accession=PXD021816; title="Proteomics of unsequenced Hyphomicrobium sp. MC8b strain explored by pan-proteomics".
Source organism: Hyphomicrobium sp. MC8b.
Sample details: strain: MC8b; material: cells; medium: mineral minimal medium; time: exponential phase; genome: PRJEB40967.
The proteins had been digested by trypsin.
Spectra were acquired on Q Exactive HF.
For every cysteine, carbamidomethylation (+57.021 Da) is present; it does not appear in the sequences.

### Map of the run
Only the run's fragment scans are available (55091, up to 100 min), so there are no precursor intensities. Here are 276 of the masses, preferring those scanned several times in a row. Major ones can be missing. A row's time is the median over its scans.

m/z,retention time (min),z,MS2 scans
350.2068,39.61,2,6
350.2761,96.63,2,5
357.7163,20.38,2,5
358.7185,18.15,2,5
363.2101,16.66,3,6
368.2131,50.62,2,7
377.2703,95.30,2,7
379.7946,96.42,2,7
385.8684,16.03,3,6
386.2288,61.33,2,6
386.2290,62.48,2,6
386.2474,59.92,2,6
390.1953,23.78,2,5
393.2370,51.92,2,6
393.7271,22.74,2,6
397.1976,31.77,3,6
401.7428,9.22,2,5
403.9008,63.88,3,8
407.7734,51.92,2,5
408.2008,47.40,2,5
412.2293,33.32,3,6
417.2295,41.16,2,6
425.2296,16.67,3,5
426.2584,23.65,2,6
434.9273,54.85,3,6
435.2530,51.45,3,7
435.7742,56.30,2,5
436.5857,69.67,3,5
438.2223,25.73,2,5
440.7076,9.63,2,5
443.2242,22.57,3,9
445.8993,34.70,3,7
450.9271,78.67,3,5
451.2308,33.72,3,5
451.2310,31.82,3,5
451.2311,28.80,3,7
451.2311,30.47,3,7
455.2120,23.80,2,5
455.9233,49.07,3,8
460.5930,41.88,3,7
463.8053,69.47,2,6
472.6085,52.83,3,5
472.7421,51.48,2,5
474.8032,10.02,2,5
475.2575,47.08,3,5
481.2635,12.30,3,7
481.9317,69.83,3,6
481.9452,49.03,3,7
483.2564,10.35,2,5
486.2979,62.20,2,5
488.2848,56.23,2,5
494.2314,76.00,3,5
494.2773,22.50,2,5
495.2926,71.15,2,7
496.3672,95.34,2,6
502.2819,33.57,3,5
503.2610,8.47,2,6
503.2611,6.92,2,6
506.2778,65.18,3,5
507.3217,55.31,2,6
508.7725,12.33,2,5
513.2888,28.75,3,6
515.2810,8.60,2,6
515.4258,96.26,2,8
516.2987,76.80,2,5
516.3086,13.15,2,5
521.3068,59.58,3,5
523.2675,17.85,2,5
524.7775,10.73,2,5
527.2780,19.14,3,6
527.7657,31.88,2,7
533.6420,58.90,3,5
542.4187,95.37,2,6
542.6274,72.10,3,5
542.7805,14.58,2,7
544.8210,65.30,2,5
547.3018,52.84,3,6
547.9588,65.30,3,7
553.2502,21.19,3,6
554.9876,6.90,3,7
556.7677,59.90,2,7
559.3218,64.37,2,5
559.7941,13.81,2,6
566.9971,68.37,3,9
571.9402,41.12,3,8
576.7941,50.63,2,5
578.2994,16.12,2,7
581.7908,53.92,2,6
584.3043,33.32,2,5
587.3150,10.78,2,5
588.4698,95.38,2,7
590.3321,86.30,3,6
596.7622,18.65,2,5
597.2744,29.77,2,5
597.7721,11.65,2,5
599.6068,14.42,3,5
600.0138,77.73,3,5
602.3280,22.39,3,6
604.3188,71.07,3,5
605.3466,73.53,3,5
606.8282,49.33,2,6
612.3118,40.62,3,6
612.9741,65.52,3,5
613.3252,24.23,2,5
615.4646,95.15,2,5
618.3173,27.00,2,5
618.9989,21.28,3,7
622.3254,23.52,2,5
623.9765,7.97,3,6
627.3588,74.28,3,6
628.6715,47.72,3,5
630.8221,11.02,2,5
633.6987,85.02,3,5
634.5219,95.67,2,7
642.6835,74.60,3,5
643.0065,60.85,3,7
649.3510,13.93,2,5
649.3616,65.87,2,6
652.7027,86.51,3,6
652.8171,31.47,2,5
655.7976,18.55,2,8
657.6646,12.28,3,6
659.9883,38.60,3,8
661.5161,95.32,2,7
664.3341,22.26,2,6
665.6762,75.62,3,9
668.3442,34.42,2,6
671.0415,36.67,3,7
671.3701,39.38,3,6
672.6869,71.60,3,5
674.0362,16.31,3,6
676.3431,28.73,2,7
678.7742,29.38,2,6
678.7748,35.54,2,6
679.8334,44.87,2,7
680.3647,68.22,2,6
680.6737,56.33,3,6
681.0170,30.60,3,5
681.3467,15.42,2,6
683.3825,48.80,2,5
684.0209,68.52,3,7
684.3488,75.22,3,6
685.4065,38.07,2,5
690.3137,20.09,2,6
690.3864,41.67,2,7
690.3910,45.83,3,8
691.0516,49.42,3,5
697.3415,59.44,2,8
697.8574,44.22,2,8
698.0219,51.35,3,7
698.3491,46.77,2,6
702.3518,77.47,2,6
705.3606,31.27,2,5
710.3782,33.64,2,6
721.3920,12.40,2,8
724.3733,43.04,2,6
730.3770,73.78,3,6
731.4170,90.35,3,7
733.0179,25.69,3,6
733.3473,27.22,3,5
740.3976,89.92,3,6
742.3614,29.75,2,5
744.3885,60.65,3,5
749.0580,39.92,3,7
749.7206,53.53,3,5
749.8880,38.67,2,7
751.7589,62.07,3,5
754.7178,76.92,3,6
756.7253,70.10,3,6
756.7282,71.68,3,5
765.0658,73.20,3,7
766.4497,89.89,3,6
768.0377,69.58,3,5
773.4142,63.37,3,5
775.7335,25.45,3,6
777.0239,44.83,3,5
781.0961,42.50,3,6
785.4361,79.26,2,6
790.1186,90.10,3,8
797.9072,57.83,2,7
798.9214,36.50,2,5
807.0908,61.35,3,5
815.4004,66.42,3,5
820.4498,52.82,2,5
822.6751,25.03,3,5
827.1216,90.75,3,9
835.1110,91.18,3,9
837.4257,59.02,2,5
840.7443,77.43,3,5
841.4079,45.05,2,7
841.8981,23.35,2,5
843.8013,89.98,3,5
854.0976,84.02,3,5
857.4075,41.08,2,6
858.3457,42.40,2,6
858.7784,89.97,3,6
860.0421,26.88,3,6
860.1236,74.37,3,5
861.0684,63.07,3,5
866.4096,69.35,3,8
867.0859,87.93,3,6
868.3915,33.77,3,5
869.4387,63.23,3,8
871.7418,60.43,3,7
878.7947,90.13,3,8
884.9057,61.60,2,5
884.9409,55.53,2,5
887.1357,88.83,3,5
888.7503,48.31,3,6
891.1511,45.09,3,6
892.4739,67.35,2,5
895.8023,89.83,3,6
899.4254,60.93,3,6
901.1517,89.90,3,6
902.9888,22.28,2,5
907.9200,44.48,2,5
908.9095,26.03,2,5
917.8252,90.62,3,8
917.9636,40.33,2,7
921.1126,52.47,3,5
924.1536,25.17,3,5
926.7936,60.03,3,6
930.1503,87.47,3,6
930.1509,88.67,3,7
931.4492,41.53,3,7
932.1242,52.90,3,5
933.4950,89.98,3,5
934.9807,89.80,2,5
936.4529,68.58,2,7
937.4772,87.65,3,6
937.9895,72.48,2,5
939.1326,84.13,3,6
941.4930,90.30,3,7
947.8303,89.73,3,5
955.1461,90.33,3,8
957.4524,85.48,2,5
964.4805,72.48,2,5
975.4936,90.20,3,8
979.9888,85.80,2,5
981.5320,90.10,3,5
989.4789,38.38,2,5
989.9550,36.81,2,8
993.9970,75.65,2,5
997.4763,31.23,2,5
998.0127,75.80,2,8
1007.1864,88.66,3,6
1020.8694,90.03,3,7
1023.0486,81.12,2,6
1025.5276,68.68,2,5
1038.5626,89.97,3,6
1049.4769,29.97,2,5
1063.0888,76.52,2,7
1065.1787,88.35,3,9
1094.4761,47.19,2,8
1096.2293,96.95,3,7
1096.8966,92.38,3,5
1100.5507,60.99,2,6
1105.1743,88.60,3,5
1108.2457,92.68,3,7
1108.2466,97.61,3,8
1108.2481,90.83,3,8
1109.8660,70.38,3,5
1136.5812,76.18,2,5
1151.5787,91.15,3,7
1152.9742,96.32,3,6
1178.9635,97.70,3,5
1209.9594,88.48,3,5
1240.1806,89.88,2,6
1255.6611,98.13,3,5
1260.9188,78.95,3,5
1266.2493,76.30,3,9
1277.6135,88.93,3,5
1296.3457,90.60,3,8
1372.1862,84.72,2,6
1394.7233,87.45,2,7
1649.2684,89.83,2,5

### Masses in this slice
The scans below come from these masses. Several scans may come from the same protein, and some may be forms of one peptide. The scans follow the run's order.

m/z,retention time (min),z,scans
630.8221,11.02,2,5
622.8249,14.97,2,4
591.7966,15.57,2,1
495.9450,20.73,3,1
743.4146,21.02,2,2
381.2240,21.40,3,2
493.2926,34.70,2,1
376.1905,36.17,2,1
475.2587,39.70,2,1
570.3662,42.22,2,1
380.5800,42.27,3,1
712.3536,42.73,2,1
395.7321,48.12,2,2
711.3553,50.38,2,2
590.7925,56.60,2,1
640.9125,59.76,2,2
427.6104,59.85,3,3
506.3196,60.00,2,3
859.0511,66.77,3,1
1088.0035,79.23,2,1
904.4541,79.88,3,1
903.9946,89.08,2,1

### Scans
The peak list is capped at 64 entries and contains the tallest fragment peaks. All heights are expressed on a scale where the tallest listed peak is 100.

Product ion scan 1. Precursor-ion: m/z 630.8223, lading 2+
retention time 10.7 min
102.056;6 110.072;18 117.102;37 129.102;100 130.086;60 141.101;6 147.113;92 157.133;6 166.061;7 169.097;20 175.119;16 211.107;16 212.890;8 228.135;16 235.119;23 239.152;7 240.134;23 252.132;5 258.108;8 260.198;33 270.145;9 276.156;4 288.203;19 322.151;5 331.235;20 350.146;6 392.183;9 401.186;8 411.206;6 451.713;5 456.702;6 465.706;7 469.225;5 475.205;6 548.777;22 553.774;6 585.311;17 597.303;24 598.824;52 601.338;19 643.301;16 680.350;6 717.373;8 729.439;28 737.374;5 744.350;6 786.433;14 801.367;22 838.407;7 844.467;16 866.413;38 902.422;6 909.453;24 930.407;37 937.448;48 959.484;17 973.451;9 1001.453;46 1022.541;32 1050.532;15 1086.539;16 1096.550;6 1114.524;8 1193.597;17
Labelled peaks: {"y1+ +K": 147.113, "y2+ +I": 260.198, "y3+ +A": 331.235, "y8+": 786.433, "b4+": 475.205, "b6+ +PA": 643.301, "b6++": 322.151, "b7+ +T": 744.350, "b8+ +G": 801.367, "b8++": 401.186, "b9+ +E": 930.407, "b9++": 465.706, "b10+ +A": 1001.453, "b11+ +I": 1114.524, "y1-H2O+": 129.102, "y1-NH3+": 130.086, "b4-CH4SO+": 411.206, "b7-CH4SO+": 680.350, "b8-H2O++": 392.183, "b9-CH4SO+": 866.413, "b9-H2O++": 456.702, "b10-CH4SO+": 937.448, "b11-CH4SO+": 1050.532, "a10+": 973.451, "a11+": 1086.539, "parent-CH4SO++": 598.824, "internal PAT-H2O": 252.132, "internal GEA": 258.108, "internal PAT": 270.145, "imm E": 102.056}
Possible identities:
1. M[Oxidation]GRNPATGEAIK, probability 0.99

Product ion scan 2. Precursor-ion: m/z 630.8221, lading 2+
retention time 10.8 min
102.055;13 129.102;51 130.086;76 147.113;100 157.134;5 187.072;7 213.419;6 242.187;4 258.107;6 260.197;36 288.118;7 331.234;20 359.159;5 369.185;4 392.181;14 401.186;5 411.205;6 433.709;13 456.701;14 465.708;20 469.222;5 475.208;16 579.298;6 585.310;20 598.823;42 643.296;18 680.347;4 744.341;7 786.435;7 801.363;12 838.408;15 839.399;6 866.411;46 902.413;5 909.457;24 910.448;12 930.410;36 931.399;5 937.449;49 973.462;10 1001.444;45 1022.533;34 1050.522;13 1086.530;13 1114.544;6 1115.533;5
Same precursor as scan 1 and at about the same time. The peaks in common include scan 1's b8++, b9+, b9++, b10+, y1+, y2+, y3+ and y8+.
Labelled peaks: {"y1+ +K": 147.113, "y2+ +I": 260.197, "y3+ +A": 331.234, "y8+": 786.435, "b4+": 475.208, "b6+ +PA": 643.296, "b7+ +T": 744.341, "b8+ +G": 801.363, "b8++": 401.186, "b9+ +E": 930.410, "b9++": 465.708, "b10+ +A": 1001.444, "y1-H2O+": 129.102, "y1-NH3+": 130.086, "y2-H2O+": 242.187, "b6-CH4SO+": 579.298, "b7-CH4SO+": 680.347, "b8-H2O++": 392.181, "b9-CH4SO+": 866.411, "b9-H2O++": 456.701, "b10-CH4SO+": 937.449, "a9+": 902.413, "parent-CH4SO++": 598.823, "internal GE": 187.072, "internal GEA": 258.107, "internal TGE": 288.118, "imm E": 102.055}
Possible identities:
1. M[Oxidation]GRNPATGEAIK, probability 0.99

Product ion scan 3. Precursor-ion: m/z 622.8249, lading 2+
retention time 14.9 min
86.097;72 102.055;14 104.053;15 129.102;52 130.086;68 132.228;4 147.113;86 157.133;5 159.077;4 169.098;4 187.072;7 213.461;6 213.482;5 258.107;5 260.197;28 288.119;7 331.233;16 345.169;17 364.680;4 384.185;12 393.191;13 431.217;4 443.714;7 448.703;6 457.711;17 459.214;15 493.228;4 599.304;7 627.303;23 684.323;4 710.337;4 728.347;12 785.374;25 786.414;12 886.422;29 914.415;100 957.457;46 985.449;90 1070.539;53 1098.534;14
Relative to scan 2, this peptide measures about 15.99 Da lighter. The peaks in common include that scan's y1+, y2+ and y3+. Shifted by that mass, divided by the ion's charge: that scan's b4+ to 459.214, b6+ to 627.303, b7+ to 728.347, b8+ to 785.374, b8++ to 393.191.
Labelled peaks: {"y1+ +K": 147.113, "y2+ +I": 260.197, "y3+ +A": 331.233, "b3+ +MGR": 345.169, "b4+ +N": 459.214, "b6+ +PA": 627.303, "b7+ +T": 728.347, "b7++": 364.680, "b8+ +G": 785.374, "b8++": 393.191, "b9+ +E": 914.415, "b9++": 457.711, "b10+ +A": 985.449, "b10++": 493.228, "b11+ +I": 1098.534, "y1-H2O+": 129.102, "y1-NH3+": 130.086, "b7-H2O+": 710.337, "b8-H2O++": 384.185, "b9-H2O++": 448.703, "a4+": 431.217, "a6+": 599.304, "a9+": 886.422, "a10+": 957.457, "a11+": 1070.539, "internal TG": 159.077, "internal PA": 169.098, "internal GE": 187.072, "internal GEA": 258.107, "internal TGE": 288.119, "imm L/I": 86.097, "imm E": 102.055, "imm M": 104.053}
Possible identities:
1. MGRNPATGEAIK, probability 0.99

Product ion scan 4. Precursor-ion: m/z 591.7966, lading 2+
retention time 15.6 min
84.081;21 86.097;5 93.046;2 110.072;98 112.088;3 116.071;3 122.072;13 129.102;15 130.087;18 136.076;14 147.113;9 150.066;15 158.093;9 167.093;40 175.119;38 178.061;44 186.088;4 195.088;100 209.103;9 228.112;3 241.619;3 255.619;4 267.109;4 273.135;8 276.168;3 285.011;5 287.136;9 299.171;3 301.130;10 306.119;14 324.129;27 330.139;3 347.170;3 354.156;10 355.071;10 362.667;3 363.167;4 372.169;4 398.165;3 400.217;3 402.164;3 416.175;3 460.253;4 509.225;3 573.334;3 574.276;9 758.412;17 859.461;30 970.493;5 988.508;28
Labelled peaks: {"y1+ +R": 175.119, "y3+ +GD": 347.170, "y4+ +I": 460.253, "y5+ +I": 573.334, "y7+ +GQ": 758.412, "y8+ +T": 859.461, "y9+ +E": 988.508, "b2+ +GH": 195.088, "b3+ +E": 324.129, "y1-NH3+": 158.093, "y3-NH3+": 330.139, "y9-H2O+": 970.493, "b3-H2O+": 306.119, "a2+": 167.093, "internal GQ": 186.088, "internal HE": 267.109, "internal TGQ": 287.136, "internal GQI": 299.171, "internal TGQI": 400.217, "internal ETGQ": 416.175, "imm L/I": 86.097, "imm H": 110.072, "imm R-NH3": 112.088}
Possible identities:
1. GHETGQIIGDR, probability 0.99

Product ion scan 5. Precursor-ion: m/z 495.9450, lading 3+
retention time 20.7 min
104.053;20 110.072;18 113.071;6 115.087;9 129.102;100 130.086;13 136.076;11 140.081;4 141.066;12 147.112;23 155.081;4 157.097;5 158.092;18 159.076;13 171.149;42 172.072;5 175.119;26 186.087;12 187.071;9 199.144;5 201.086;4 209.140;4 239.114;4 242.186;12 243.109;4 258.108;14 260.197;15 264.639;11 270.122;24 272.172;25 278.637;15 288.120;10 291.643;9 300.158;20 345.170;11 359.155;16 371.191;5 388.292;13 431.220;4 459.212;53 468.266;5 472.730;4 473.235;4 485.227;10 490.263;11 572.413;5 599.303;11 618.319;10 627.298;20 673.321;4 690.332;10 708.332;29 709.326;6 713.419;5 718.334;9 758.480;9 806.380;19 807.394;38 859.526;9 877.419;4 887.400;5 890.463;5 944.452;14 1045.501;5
Against scan 3, the neutral mass is about 241.18 Da heavier. Recurring here: that scan's b3+, b4+, b6+, y1+ and y2+. Moved by the same mass: that scan's y3+ to 572.413 (y5+ here).
Labelled peaks: {"y1+ +K": 147.112, "y2+ +I": 260.197, "y3+ +K": 388.292, "y5+ +AI": 572.413, "y7+ +GE": 758.480, "y8+ +T": 859.526, "b3+ +MGR": 345.170, "b4+ +N": 459.212, "b5++ +P": 278.637, "b6+ +A": 627.298, "y1-H2O+": 129.102, "y1-NH3+": 130.086, "y2-H2O+": 242.186, "b5-NH3++": 270.122, "a4+": 431.220, "a6+": 599.303, "parent-NH3+++": 490.263, "internal GEA": 258.108, "internal TGE": 288.120, "internal ATGE": 359.155, "internal GEAI": 371.191, "imm M": 104.053}
Possible identities:
1. MGRNPATGEAIKIK, probability 0.99

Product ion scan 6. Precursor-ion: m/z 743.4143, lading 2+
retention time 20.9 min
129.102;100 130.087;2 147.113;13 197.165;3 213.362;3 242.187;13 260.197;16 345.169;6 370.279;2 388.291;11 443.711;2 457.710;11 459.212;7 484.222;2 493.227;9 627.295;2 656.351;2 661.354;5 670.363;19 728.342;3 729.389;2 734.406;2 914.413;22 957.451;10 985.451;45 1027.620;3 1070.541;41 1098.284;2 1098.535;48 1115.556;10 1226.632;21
The same neutral mass as scan 5, at another charge and at about the same time. Recurring here: that scan's b3+, b4+, b6+, y1+, y2+ and y3+.
Labelled peaks: {"y1+ +K": 147.113, "y2+ +I": 260.197, "y3+ +K": 388.291, "y10+": 1027.620, "b3+ +MGR": 345.169, "b4+ +N": 459.212, "b6+ +PA": 627.295, "b7+ +T": 728.342, "b9+ +GE": 914.413, "b9++": 457.710, "b10+ +A": 985.451, "b10++": 493.227, "b11+ +I": 1098.535, "b12+ +K": 1226.632, "b13++ +I": 670.363, "y1-H2O+": 129.102, "y1-NH3+": 130.087, "y2-H2O+": 242.187, "y3-H2O+": 370.279, "b10-H2O++": 484.222, "b13-H2O++": 661.354, "a10+": 957.451, "a11+": 1070.541, "parent-H2O++": 734.406}
Possible identities:
1. MGRNPATGEAIKIK, probability 0.99

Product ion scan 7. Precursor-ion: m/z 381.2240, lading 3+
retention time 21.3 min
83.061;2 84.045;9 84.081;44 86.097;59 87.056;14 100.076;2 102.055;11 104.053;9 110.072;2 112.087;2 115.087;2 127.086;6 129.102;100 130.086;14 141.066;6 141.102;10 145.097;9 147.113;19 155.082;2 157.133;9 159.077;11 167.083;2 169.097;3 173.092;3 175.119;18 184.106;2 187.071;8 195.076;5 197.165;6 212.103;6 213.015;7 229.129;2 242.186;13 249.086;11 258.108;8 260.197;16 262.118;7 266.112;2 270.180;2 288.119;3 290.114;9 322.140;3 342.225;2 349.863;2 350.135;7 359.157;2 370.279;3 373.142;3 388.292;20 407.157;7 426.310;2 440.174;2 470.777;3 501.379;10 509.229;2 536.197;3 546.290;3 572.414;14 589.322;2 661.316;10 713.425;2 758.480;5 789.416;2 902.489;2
Against scan 5, the neutral mass is about 344.16 Da lighter. Shared peaks include that scan's y1+, y2+, y3+, y5+ and y7+.
Labelled peaks: {"y1+ +K": 147.113, "y2+ +I": 260.197, "y3+ +K": 388.292, "y4+ +I": 501.379, "y5+ +A": 572.414, "y7+ +GE": 758.480, "b2+ +NP": 212.103, "y1-H2O+": 129.102, "y1-NH3+": 130.086, "y2-H2O+": 242.186, "y3-H2O+": 370.279, "y6-H2O++": 342.225, "b2-NH3+": 195.076, "b3-NH3+": 266.112, "a1+": 87.056, "a2+": 184.106, "internal GEA": 258.108, "internal TGE": 288.119, "internal ATGE": 359.157, "internal AIKI": 426.310, "imm E-H2O": 84.045, "imm K-NH3": 84.081, "imm L/I": 86.097, "imm E": 102.055}
Possible identities:
1. NPATGEAIKIK, probability 0.99

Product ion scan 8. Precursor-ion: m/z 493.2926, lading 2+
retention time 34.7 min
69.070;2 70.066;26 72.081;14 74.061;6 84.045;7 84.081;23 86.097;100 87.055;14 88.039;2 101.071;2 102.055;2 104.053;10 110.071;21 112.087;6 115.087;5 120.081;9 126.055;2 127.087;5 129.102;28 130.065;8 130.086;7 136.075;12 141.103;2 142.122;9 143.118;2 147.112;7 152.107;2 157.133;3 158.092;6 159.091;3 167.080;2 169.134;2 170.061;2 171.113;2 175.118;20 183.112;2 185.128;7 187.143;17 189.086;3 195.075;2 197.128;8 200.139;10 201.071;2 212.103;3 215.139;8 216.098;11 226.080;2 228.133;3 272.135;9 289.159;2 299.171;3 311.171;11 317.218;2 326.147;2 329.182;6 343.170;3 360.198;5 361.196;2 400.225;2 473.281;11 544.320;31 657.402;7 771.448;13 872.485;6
Labelled peaks: {"y1+ +R": 175.118, "y2+ +N": 289.159, "y3+ +A": 360.198, "y4+ +L": 473.281, "y5+ +A": 544.320, "y6+ +I": 657.402, "y7+ +N": 771.448, "y8+ +T": 872.485, "b2+ +IT": 215.139, "b3+ +N": 329.182, "y1-NH3+": 158.092, "y2-NH3+": 272.135, "y3-NH3+": 343.170, "b2-H2O+": 197.128, "b3-H2O+": 311.171, "a2+": 187.143, "internal IA-CO": 157.133, "internal IA": 185.128, "internal NI-CO": 200.139, "internal TN": 216.098, "internal NI": 228.133, "internal NIA": 299.171, "imm T": 74.061, "imm L/I": 86.097, "imm N": 87.055, "imm R-NH3": 112.087}
Possible identities:
1. ITNIALANR, probability 0.99

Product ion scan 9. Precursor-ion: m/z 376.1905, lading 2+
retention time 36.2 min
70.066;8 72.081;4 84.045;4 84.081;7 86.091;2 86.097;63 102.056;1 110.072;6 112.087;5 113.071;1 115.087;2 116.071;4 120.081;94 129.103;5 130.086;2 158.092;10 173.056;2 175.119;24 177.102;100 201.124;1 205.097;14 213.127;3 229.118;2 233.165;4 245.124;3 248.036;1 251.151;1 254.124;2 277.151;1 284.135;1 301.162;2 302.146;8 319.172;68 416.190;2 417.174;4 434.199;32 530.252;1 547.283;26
Labelled peaks: {"y1+ +R": 175.119, "y3+ +GS": 319.172, "y4+ +D": 434.199, "y5+ +L": 547.283, "b2+ +GF": 205.097, "y1-NH3+": 158.092, "y2-NH3+": 245.124, "y3-H2O+": 301.162, "y3-NH3+": 302.146, "y4-H2O+": 416.190, "y4-NH3+": 417.174, "y5-NH3+": 530.252, "a2+": 177.102, "internal DG": 173.056, "internal LD-CO": 201.124, "internal LD": 229.118, "imm L/I": 86.097, "imm R-NH3": 112.087, "imm F": 120.081}
Possible identities:
1. GFLDGSR, probability 0.90

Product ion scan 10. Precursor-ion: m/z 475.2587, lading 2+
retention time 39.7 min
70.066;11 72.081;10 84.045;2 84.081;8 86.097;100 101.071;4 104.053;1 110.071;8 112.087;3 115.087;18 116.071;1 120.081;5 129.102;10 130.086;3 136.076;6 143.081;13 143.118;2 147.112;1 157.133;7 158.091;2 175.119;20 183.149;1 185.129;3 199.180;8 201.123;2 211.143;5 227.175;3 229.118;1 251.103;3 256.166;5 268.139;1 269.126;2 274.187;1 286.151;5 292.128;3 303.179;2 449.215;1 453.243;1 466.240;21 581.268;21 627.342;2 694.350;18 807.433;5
Labelled peaks: {"y1+ +R": 175.119, "y2+ +Q": 303.179, "y3+ +Y": 466.240, "y4+ +D": 581.268, "y5+ +L": 694.350, "y6+ +L": 807.433, "b2+ +AA": 143.081, "b3+ +L": 256.166, "y1-NH3+": 158.091, "y2-NH3+": 286.151, "y3-NH3+": 449.215, "a2+": 115.087, "internal AL-CO": 157.133, "internal AL": 185.129, "internal LL-CO": 199.180, "internal LD-CO": 201.123, "internal LL": 227.175, "internal LD": 229.118, "internal YQ": 292.128, "imm Q-NH3": 84.045, "imm L/I": 86.097, "imm Q": 101.071, "imm R-NH3": 112.087, "imm Y": 136.076}
Possible identities:
1. AALLDYQR, probability 0.99

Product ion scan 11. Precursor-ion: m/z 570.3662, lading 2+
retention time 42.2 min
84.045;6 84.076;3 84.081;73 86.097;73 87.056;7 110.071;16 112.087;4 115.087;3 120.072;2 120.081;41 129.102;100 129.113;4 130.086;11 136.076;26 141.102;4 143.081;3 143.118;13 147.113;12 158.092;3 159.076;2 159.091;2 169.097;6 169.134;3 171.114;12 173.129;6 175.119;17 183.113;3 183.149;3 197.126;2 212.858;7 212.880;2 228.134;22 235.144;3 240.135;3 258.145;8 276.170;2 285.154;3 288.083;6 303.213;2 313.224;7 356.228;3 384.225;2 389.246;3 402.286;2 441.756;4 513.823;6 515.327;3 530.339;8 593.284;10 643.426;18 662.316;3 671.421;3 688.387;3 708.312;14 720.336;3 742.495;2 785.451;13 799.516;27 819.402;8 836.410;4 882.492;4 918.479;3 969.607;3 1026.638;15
Labelled peaks: {"y1+ +K": 147.113, "y2+ +R": 303.213, "y3+ +V": 402.286, "y4+ +Q": 530.339, "y5+ +L": 643.426, "y6+ +V": 742.495, "y7+ +G": 799.516, "y9+ +GL": 969.607, "y10+ +G": 1026.638, "y10++": 513.823, "b2+ +IG": 171.114, "b3+ +G": 228.134, "y1-H2O+": 129.102, "y1-NH3+": 130.086, "a2+": 143.118, "internal GGLG": 285.154, "imm Q-NH3": 84.045, "imm K-NH3": 84.081, "imm L/I": 86.097, "imm R-NH3": 112.087, "imm R": 129.113}
Possible identities:
1. IGGLGVLQVRK, probability 0.99

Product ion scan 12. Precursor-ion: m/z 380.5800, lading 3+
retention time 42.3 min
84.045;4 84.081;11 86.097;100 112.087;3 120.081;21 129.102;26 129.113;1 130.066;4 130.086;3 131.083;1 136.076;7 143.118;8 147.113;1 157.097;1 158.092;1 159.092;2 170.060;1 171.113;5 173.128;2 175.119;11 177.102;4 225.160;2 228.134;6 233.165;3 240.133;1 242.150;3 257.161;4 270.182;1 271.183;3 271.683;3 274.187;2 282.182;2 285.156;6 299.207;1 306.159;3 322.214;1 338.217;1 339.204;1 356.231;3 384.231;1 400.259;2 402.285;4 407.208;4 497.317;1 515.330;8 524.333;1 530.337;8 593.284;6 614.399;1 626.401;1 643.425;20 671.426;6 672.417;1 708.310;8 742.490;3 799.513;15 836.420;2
The same neutral mass as scan 11, in a different charge state and at about the same time. Recurring here: that scan's b2+, b3+, y1+, y3+, y4+, y5+, y6+ and y7+.
Labelled peaks: {"y1+ +K": 147.113, "y3+ +VR": 402.285, "y4+ +Q": 530.337, "y5+ +L": 643.425, "y5++": 322.214, "y6+ +V": 742.490, "y7+ +G": 799.513, "y7++": 400.259, "b2+ +IG": 171.113, "b3+ +G": 228.134, "b6+ +LGV": 497.317, "y1-H2O+": 129.102, "y1-NH3+": 130.086, "y4-NH3++": 257.161, "y5-NH3+": 626.401, "a2+": 143.118, "internal GV": 157.097, "internal LQ": 242.150, "internal LGV": 270.182, "internal GGLG": 285.156, "imm Q-NH3": 84.045, "imm K-NH3": 84.081, "imm L/I": 86.097, "imm R-NH3": 112.087, "imm R": 129.113}
Possible identities:
1. IGGLGVLQVRK, probability 0.99

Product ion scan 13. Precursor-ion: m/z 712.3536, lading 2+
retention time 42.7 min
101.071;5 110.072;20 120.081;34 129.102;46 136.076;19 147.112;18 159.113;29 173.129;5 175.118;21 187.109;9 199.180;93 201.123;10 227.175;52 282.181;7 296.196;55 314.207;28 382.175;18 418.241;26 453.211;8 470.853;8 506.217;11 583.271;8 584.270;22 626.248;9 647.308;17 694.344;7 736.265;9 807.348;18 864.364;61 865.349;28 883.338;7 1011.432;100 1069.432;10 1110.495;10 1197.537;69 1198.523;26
Labelled peaks: {"y1+ +K": 147.112, "y3+ +RD": 418.241, "y6+ +GGD": 647.308, "y7+ +C": 807.348, "y8+ +G": 864.364, "y9+ +F": 1011.432, "y9++": 506.217, "y10+ +V": 1110.495, "y11+ +S": 1197.537, "b2+ +LI": 227.175, "b3+ +S": 314.207, "y1-H2O+": 129.102, "b3-H2O+": 296.196, "a2+": 199.180, "internal SV-CO": 159.113, "internal IS-CO": 173.129, "internal SV": 187.109, "internal IS": 201.123, "imm F": 120.081}
Possible identities:
1. LISVFGCGGDRDK, probability 0.99

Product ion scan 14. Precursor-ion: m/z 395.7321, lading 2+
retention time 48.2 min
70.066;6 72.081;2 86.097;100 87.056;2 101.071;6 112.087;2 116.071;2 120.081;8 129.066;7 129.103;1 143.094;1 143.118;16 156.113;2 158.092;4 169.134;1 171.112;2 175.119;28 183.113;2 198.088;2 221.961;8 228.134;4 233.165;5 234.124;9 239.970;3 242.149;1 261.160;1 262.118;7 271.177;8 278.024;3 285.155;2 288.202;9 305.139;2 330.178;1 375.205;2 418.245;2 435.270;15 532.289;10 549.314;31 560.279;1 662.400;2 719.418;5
Labelled peaks: {"y1+ +R": 175.119, "y2+ +I": 288.202, "y3+ +F": 435.270, "y4+ +N": 549.314, "y5+ +L": 662.400, "y6+ +G": 719.418, "b2+ +AG": 129.066, "b3+ +L": 242.149, "y1-NH3+": 158.092, "y2-NH3+": 271.177, "y3-NH3+": 418.245, "y4-NH3+": 532.289, "a2+": 101.071, "internal GL-CO": 143.118, "internal GL": 171.112, "internal LN": 228.134, "internal FI-CO": 233.165, "internal NF-CO": 234.124, "internal FI": 261.160, "internal NF": 262.118, "internal GLN": 285.155, "internal LNF": 375.205, "imm L/I": 86.097, "imm N": 87.056, "imm R-NH3": 112.087, "imm F": 120.081}
Possible identities:
1. AGLNFIR, probability 0.99

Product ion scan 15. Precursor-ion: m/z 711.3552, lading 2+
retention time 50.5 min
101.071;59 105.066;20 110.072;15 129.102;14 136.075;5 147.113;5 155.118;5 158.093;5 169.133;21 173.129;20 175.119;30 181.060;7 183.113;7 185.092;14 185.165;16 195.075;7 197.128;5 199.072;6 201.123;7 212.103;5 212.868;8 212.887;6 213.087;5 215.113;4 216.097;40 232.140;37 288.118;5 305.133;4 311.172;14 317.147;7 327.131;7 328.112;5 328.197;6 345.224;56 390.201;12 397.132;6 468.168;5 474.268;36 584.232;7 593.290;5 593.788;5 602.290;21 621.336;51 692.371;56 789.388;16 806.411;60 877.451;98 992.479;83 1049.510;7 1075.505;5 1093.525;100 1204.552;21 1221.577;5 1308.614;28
Labelled peaks: {"y1+ +R": 175.119, "y2+ +G": 232.140, "y3+ +L": 345.224, "y4+ +E": 474.268, "y5+ +F": 621.336, "y6+ +A": 692.371, "y7+ +N": 806.411, "y8+ +A": 877.451, "y9+ +D": 992.479, "y10+ +T": 1093.525, "y11+ +Q": 1221.577, "y12+ +S": 1308.614, "b2+ +IS": 201.123, "y1-NH3+": 158.093, "y2-NH3+": 215.113, "y3-NH3+": 328.197, "y7-NH3+": 789.388, "y10-H2O+": 1075.505, "y11-NH3+": 1204.552, "y11-H2O++": 602.290, "b2-H2O+": 183.113, "b3-H2O+": 311.172, "a2+": 173.129, "internal SQ": 216.097, "internal TDA": 288.118, "internal SQT": 317.147, "internal FEL": 390.201, "imm Q": 101.071}
Possible identities:
1. ISQTDANAFELGR, probability 0.99

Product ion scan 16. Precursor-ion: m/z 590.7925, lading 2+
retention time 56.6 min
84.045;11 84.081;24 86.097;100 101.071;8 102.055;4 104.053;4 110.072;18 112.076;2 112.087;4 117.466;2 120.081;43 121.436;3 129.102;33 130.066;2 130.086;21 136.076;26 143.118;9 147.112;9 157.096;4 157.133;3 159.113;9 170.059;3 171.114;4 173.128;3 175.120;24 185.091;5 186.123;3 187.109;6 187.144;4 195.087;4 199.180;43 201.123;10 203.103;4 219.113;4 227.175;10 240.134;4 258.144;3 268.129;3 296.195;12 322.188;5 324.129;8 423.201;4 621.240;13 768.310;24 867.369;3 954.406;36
Compared with scan 13, the neutral mass is about 243.12 Da lighter. Shared peaks include scan 13's b2+. Moved by the same mass: scan 13's y3+ to 175.120 (y1+ here), y8+ to 621.240 (y6+ here), y9+ to 768.310 (y7+ here), y10+ to 867.369 (y8+ here), y11+ to 954.406 (y9+ here).
Labelled peaks: {"y1+ +R": 175.120, "y6+": 621.240, "y7+ +F": 768.310, "y8+ +V": 867.369, "y9+ +S": 954.406, "b2+ +LI": 227.175, "b3-H2O+": 296.195, "a2+": 199.180, "internal SV-CO": 159.113, "internal IS-CO": 173.128, "internal SV": 187.109, "internal IS": 201.123, "imm L/I": 86.097, "imm R-NH3": 112.087, "imm F": 120.081}
Possible identities:
1. LISVFGCGGDR, probability 0.98

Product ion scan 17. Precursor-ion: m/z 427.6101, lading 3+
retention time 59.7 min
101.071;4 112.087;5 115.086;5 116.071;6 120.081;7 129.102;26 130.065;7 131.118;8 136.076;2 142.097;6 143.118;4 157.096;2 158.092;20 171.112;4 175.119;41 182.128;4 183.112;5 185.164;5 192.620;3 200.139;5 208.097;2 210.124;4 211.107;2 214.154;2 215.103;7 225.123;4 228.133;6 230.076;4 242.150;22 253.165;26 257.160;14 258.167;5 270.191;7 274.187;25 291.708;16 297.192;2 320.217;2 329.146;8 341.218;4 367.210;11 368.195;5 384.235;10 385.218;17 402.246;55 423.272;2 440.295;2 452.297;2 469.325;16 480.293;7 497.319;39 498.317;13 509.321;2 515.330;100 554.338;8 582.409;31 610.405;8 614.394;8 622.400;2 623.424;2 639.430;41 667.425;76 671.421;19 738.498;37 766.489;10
Labelled peaks: {"y1+ +R": 175.119, "y2+ +V": 274.187, "y3+ +Q": 402.246, "y4+ +L": 515.330, "y4++": 258.167, "y5+ +V": 614.394, "y6+ +G": 671.421, "b2+ +IR": 270.191, "b4+ +IG": 440.295, "b5+ +G": 497.319, "b6+ +L": 610.405, "b7+ +G": 667.425, "b8+ +V": 766.489, "y1-NH3+": 158.092, "y2-NH3+": 257.160, "y3-H2O+": 384.235, "y3-NH3+": 385.218, "b2-NH3+": 253.165, "b4-NH3+": 423.272, "b5-NH3+": 480.293, "b6-NH3++": 297.192, "a5+": 469.325, "a6+": 582.409, "a7+": 639.430, "a8+": 738.498, "internal GV-CO": 129.102, "internal IG-CO": 143.118, "internal GV": 157.096, "internal IG": 171.112, "internal QV-CO": 200.139, "internal LQ-CO": 214.154, "internal QV": 228.133, "internal LQ": 242.150, "internal VLQ": 341.218, "imm Q": 101.071, "imm R-NH3": 112.087}
Possible identities:
1. IRIGGLGVLQVR, probability 0.99

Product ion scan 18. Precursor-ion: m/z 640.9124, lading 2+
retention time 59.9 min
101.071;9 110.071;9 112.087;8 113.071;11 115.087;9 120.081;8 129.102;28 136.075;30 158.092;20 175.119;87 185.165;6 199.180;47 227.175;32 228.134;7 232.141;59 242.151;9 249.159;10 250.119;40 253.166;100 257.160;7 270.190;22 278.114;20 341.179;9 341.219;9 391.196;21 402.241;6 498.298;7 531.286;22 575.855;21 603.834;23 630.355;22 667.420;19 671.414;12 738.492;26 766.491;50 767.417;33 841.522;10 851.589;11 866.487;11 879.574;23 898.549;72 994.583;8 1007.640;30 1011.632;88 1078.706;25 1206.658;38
The same neutral mass as scan 17, at another charge and at about the same time. The peaks in common include that scan's b2+, b7+, b8+, y1+, y3+ and y6+.
Labelled peaks: {"y1+ +R": 175.119, "y3+ +QV": 402.241, "y6+ +GVL": 671.414, "y8+ +GL": 841.522, "y9+ +G": 898.549, "y10+ +I": 1011.632, "b2+ +IR": 270.190, "b7+": 667.420, "b8+ +V": 766.491, "b9+ +L": 879.574, "b10+ +Q": 1007.640, "y1-NH3+": 158.092, "y2-NH3+": 257.160, "y4-NH3+": 498.298, "y11-NH3++": 575.855, "b2-NH3+": 253.166, "a8+": 738.492, "internal QV": 228.134, "internal LQ": 242.151, "imm Q": 101.071, "imm R-NH3": 112.087}
Possible identities:
1. IRIGGLGVLQVR, probability 0.99
Probably co-isolated: LLNYIVPDKVHVLADGR (3+, m/z 641.37): b2+ 227.175, y2+ 232.141, b3+ 341.219, y5+ 531.286, y6+ 630.355, y7+ 767.417, y8+ 866.487, y11+ 1206.658

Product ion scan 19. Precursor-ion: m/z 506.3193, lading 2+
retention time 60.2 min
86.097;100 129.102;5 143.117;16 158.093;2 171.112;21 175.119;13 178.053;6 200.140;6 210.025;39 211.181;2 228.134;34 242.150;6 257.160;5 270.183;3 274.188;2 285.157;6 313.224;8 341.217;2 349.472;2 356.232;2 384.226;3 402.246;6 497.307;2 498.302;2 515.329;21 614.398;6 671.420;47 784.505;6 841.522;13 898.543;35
Against scan 11, this peptide measures about 128.09 Da lighter. Shared peaks include scan 11's b2+ and b3+. Moved by the same mass: that scan's y2+ to 175.119 (y1+ here), y3+ to 274.188 (y2+ here), y4+ to 402.246 (y3+ here), y5+ to 515.329 (y4+ here), y6+ to 614.398 (y5+ here).
Labelled peaks: {"y1+ +R": 175.119, "y2+ +V": 274.188, "y3+ +Q": 402.246, "y4+ +L": 515.329, "y5+ +V": 614.398, "y6+ +G": 671.420, "y7+ +L": 784.505, "y8+ +G": 841.522, "y9+ +G": 898.543, "b2+ +IG": 171.112, "b3+ +G": 228.134, "b4+ +L": 341.217, "b6+ +GV": 497.307, "y1-NH3+": 158.093, "y2-NH3+": 257.160, "y4-NH3+": 498.302, "a2+": 143.117, "a3+": 200.140, "a4+": 313.224, "internal LQ": 242.150, "internal LGV": 270.183, "internal GGLG": 285.157, "imm L/I": 86.097}
Possible identities:
1. IGGLGVLQVR, probability 0.99

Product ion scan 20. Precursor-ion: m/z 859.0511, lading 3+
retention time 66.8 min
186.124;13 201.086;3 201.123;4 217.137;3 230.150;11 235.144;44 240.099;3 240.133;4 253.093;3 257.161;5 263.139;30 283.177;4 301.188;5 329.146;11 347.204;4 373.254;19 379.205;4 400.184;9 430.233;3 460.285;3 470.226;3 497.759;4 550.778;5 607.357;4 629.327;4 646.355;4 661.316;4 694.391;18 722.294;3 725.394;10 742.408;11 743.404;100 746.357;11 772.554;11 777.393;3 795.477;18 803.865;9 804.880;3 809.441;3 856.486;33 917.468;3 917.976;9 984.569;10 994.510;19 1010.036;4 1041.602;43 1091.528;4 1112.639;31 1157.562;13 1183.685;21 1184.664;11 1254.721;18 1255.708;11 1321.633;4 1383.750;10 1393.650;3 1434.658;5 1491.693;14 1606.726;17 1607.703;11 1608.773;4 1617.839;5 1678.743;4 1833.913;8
Labelled peaks: {"y3+ +VVR": 373.254, "y5+ +YA": 607.357, "y6+ +S": 694.391, "y8+ +HY": 994.510, "y8++": 497.759, "y9+ +Y": 1157.562, "y12+ +GGY": 1434.658, "y13+ +G": 1491.693, "y13++": 746.357, "y14+ +N[Deamidated]": 1606.726, "y14++": 803.865, "b2+ +YV": 263.139, "y2-NH3+": 257.161, "a2+": 235.144}
Possible identities:
1. YVISMGSCAN[Deamidated]GGGYYHYSYAVVR, probability 0.90

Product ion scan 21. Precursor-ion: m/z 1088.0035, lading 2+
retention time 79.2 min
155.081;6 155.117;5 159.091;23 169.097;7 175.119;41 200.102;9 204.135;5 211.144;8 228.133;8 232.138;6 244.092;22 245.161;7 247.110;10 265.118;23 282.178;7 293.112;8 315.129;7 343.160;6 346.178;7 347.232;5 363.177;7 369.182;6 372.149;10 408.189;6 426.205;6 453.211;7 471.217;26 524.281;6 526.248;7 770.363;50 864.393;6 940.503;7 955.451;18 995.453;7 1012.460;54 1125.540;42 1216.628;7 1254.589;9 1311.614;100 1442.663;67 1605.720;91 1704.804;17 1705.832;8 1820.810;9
Labelled peaks: {"y1+ +R": 175.119, "y2+ +G": 232.138, "y3+ +M": 363.177, "y4+ +Y": 526.248, "y6+ +PF": 770.363, "y8+ +GQ": 955.451, "y9+ +G": 1012.460, "y10+ +I": 1125.540, "y11+ +E": 1254.589, "y12+ +G": 1311.614, "y13+ +M": 1442.663, "y14+ +Y": 1605.720, "y15+ +V": 1704.804, "b3+ +VGA": 228.133, "b5+ +QD": 471.217, "b8+ +VYM": 864.393, "y9-NH3+": 995.453, "b5-H2O+": 453.211, "internal AQ": 200.102, "internal QD": 244.092, "internal AQD": 315.129, "internal QDV": 343.160, "internal GAQD": 372.149, "internal PFY": 408.189}
Possible identities:
1. VGAQDVYMGEIGGQPFYMGR, probability 0.98

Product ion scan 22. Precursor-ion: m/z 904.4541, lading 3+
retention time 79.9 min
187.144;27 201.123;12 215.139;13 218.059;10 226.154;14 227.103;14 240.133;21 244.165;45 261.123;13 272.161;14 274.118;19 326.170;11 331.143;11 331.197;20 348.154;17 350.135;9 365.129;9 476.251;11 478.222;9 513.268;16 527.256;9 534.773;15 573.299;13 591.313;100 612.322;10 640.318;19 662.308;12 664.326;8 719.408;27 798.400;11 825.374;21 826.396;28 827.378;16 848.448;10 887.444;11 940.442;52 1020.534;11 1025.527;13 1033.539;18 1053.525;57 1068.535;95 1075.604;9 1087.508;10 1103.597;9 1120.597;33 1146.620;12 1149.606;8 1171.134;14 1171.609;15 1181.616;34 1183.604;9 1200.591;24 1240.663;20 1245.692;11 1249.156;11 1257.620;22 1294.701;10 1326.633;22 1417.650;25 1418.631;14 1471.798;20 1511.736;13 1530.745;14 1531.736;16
Labelled peaks: {"y2+ +PK": 244.165, "y3+ +S": 331.197, "y5+ +PY": 591.313, "y6+ +K": 719.408, "y7+ +E": 848.448, "y9+ +YG": 1068.535, "y9++": 534.773, "y10+ +I": 1181.616, "y11+ +L": 1294.701, "b7+": 640.318, "b8+ +W": 826.396, "b9+ +N": 940.442, "b10+ +I": 1053.525, "b11+ +F": 1200.591, "b12+ +G": 1257.620, "b13+ +C": 1417.650, "b14+ +L": 1530.745, "y2-H2O+": 226.154, "y4-H2O+": 476.251, "y5-H2O+": 573.299, "a7+": 612.322, "a8+": 798.400, "a10+": 1025.527, "internal GC": 218.059, "internal PY": 261.123, "internal GCL": 331.143, "internal PYS": 348.154, "internal YGE": 350.135, "internal FGC": 365.129, "b14+ 13C": 1531.736}
Possible identities:
1. LGGGAFHWNIFGCLIYGEKPYSPK, probability 0.99

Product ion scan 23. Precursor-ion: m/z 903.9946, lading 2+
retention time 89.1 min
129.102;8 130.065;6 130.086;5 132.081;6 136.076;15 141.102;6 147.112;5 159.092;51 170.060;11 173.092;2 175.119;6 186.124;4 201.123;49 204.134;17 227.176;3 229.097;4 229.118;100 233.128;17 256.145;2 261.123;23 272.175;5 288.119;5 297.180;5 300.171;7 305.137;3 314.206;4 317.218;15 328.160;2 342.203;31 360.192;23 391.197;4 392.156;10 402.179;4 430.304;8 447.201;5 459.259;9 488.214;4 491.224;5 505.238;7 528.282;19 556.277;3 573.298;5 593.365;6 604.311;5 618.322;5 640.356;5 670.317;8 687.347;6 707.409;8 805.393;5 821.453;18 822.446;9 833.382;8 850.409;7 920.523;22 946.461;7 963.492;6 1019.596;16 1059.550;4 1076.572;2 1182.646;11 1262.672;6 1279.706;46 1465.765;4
Labelled peaks: {"y1+ +K": 147.112, "y2+ +G": 204.134, "y3+ +L": 317.218, "y4+ +L": 430.304, "y5+ +Y": 593.365, "y6+ +N": 707.409, "y7+ +N": 821.453, "y8+ +V": 920.523, "y9+ +V": 1019.596, "y10+ +Y": 1182.646, "y11+ +P": 1279.706, "y11++": 640.356, "b2+ +DL": 229.118, "b3+ +I": 342.203, "b4+ +W": 528.282, "y1-H2O+": 129.102, "y1-NH3+": 130.086, "y2-H2O+": 186.124, "y11-NH3+": 1262.672, "a2+": 201.123, "a3+": 314.206, "internal LI": 227.176, "internal PY-CO": 233.128, "internal PY": 261.123, "internal IW-CO": 272.175, "internal IW": 300.171, "internal VNN": 328.160, "internal PYV": 360.192, "internal NYL": 391.197, "internal NNY": 392.156, "internal WPY": 447.201, "internal PYVV": 459.259, "internal VNNY": 491.224, "internal NNYL": 505.238, "internal PYVVNN": 687.347, "imm Y": 136.076, "imm W": 159.092}
Possible identities:
1. DLIWPYVVNNYLLGK, probability 0.99

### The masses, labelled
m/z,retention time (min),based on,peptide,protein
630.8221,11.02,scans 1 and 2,M[Oxidation]GRNPATGEAIK,Histone-like DNA-binding protein (N0B1Z0)
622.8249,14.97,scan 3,MGRNPATGEAIK,Histone-like DNA-binding protein (N0B1Z0)
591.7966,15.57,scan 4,GHETGQIIGDR,murE
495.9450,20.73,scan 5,MGRNPATGEAIKIK,Histone-like DNA-binding protein (N0B1Z0)
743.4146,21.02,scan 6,MGRNPATGEAIKIK,Histone-like DNA-binding protein (N0B1Z0)
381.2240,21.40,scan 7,NPATGEAIKIK,Histone-like DNA-binding protein (N0B1Z0)
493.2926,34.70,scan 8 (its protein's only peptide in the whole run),ITNIALANR,"DNA-binding transcriptional regulator, Lrp family (A0A1I7NWP1) (rests on one peptide)"
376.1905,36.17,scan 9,GFLDGSR,Polyhydroxyalkanoate synthase (A0A1I7NCB3)
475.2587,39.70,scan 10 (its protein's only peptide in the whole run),AALLDYQR,cmk (rests on one peptide)
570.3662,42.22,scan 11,IGGLGVLQVRK,Histone-like DNA-binding protein (N0B1Z0)
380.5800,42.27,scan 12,IGGLGVLQVRK,Histone-like DNA-binding protein (N0B1Z0)
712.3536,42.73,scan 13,LISVFGCGGDRDK,murE
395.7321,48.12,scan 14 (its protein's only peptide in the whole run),AGLNFIR,trpA (rests on one peptide)
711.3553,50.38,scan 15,ISQTDANAFELGR,a variant or close relative of Polyhydroxyalkanoate synthase (A0A1I7NCB3)
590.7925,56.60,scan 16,LISVFGCGGDR,murE
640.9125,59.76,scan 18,IRIGGLGVLQVR,Histone-like DNA-binding protein (N0B1Z0)
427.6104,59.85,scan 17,IRIGGLGVLQVR,Histone-like DNA-binding protein (N0B1Z0)
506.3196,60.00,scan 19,IGGLGVLQVR,Histone-like DNA-binding protein (N0B1Z0)
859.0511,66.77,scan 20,YVISMGSCAN[Deamidated]GGGYYHYSYAVVR,nuoB
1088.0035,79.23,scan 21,VGAQDVYMGEIGGQPFYMGR,DUF779 domain-containing protein (A0A1I7MV29)
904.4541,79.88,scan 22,LGGGAFHWNIFGCLIYGEKPYSPK,-
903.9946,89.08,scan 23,DLIWPYVVNNYLLGK,Polyhydroxyalkanoate synthase (A0A1I7NCB3)

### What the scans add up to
- Scans 1, 2, 3, 5, 6, 7, 11, 12, 17, 18 and 19: 6 peptides of Histone-like DNA-binding protein (HYPDE_22678, N0B1Z0, Hyphomicrobium denitrificans). These scans cover residues 56-68 and 73-86 of its 103 residues.
- Scans 4, 13 and 16: 3 peptides of UDP-N-acetylmuramoyl-L-alanyl-D-glutamate--2,6-diaminopimelate ligase (murE, A0A1I7MTZ2, Hyphomicrobium facile). These scans cover residues 371-383 and 455-465 of its 481 residues.
- Scans 9, 15 and 23: 3 peptides of Polyhydroxyalkanoate synthase (SAMN04488557_1554, A0A1I7NCB3, Hyphomicrobium facile) or of its close relatives.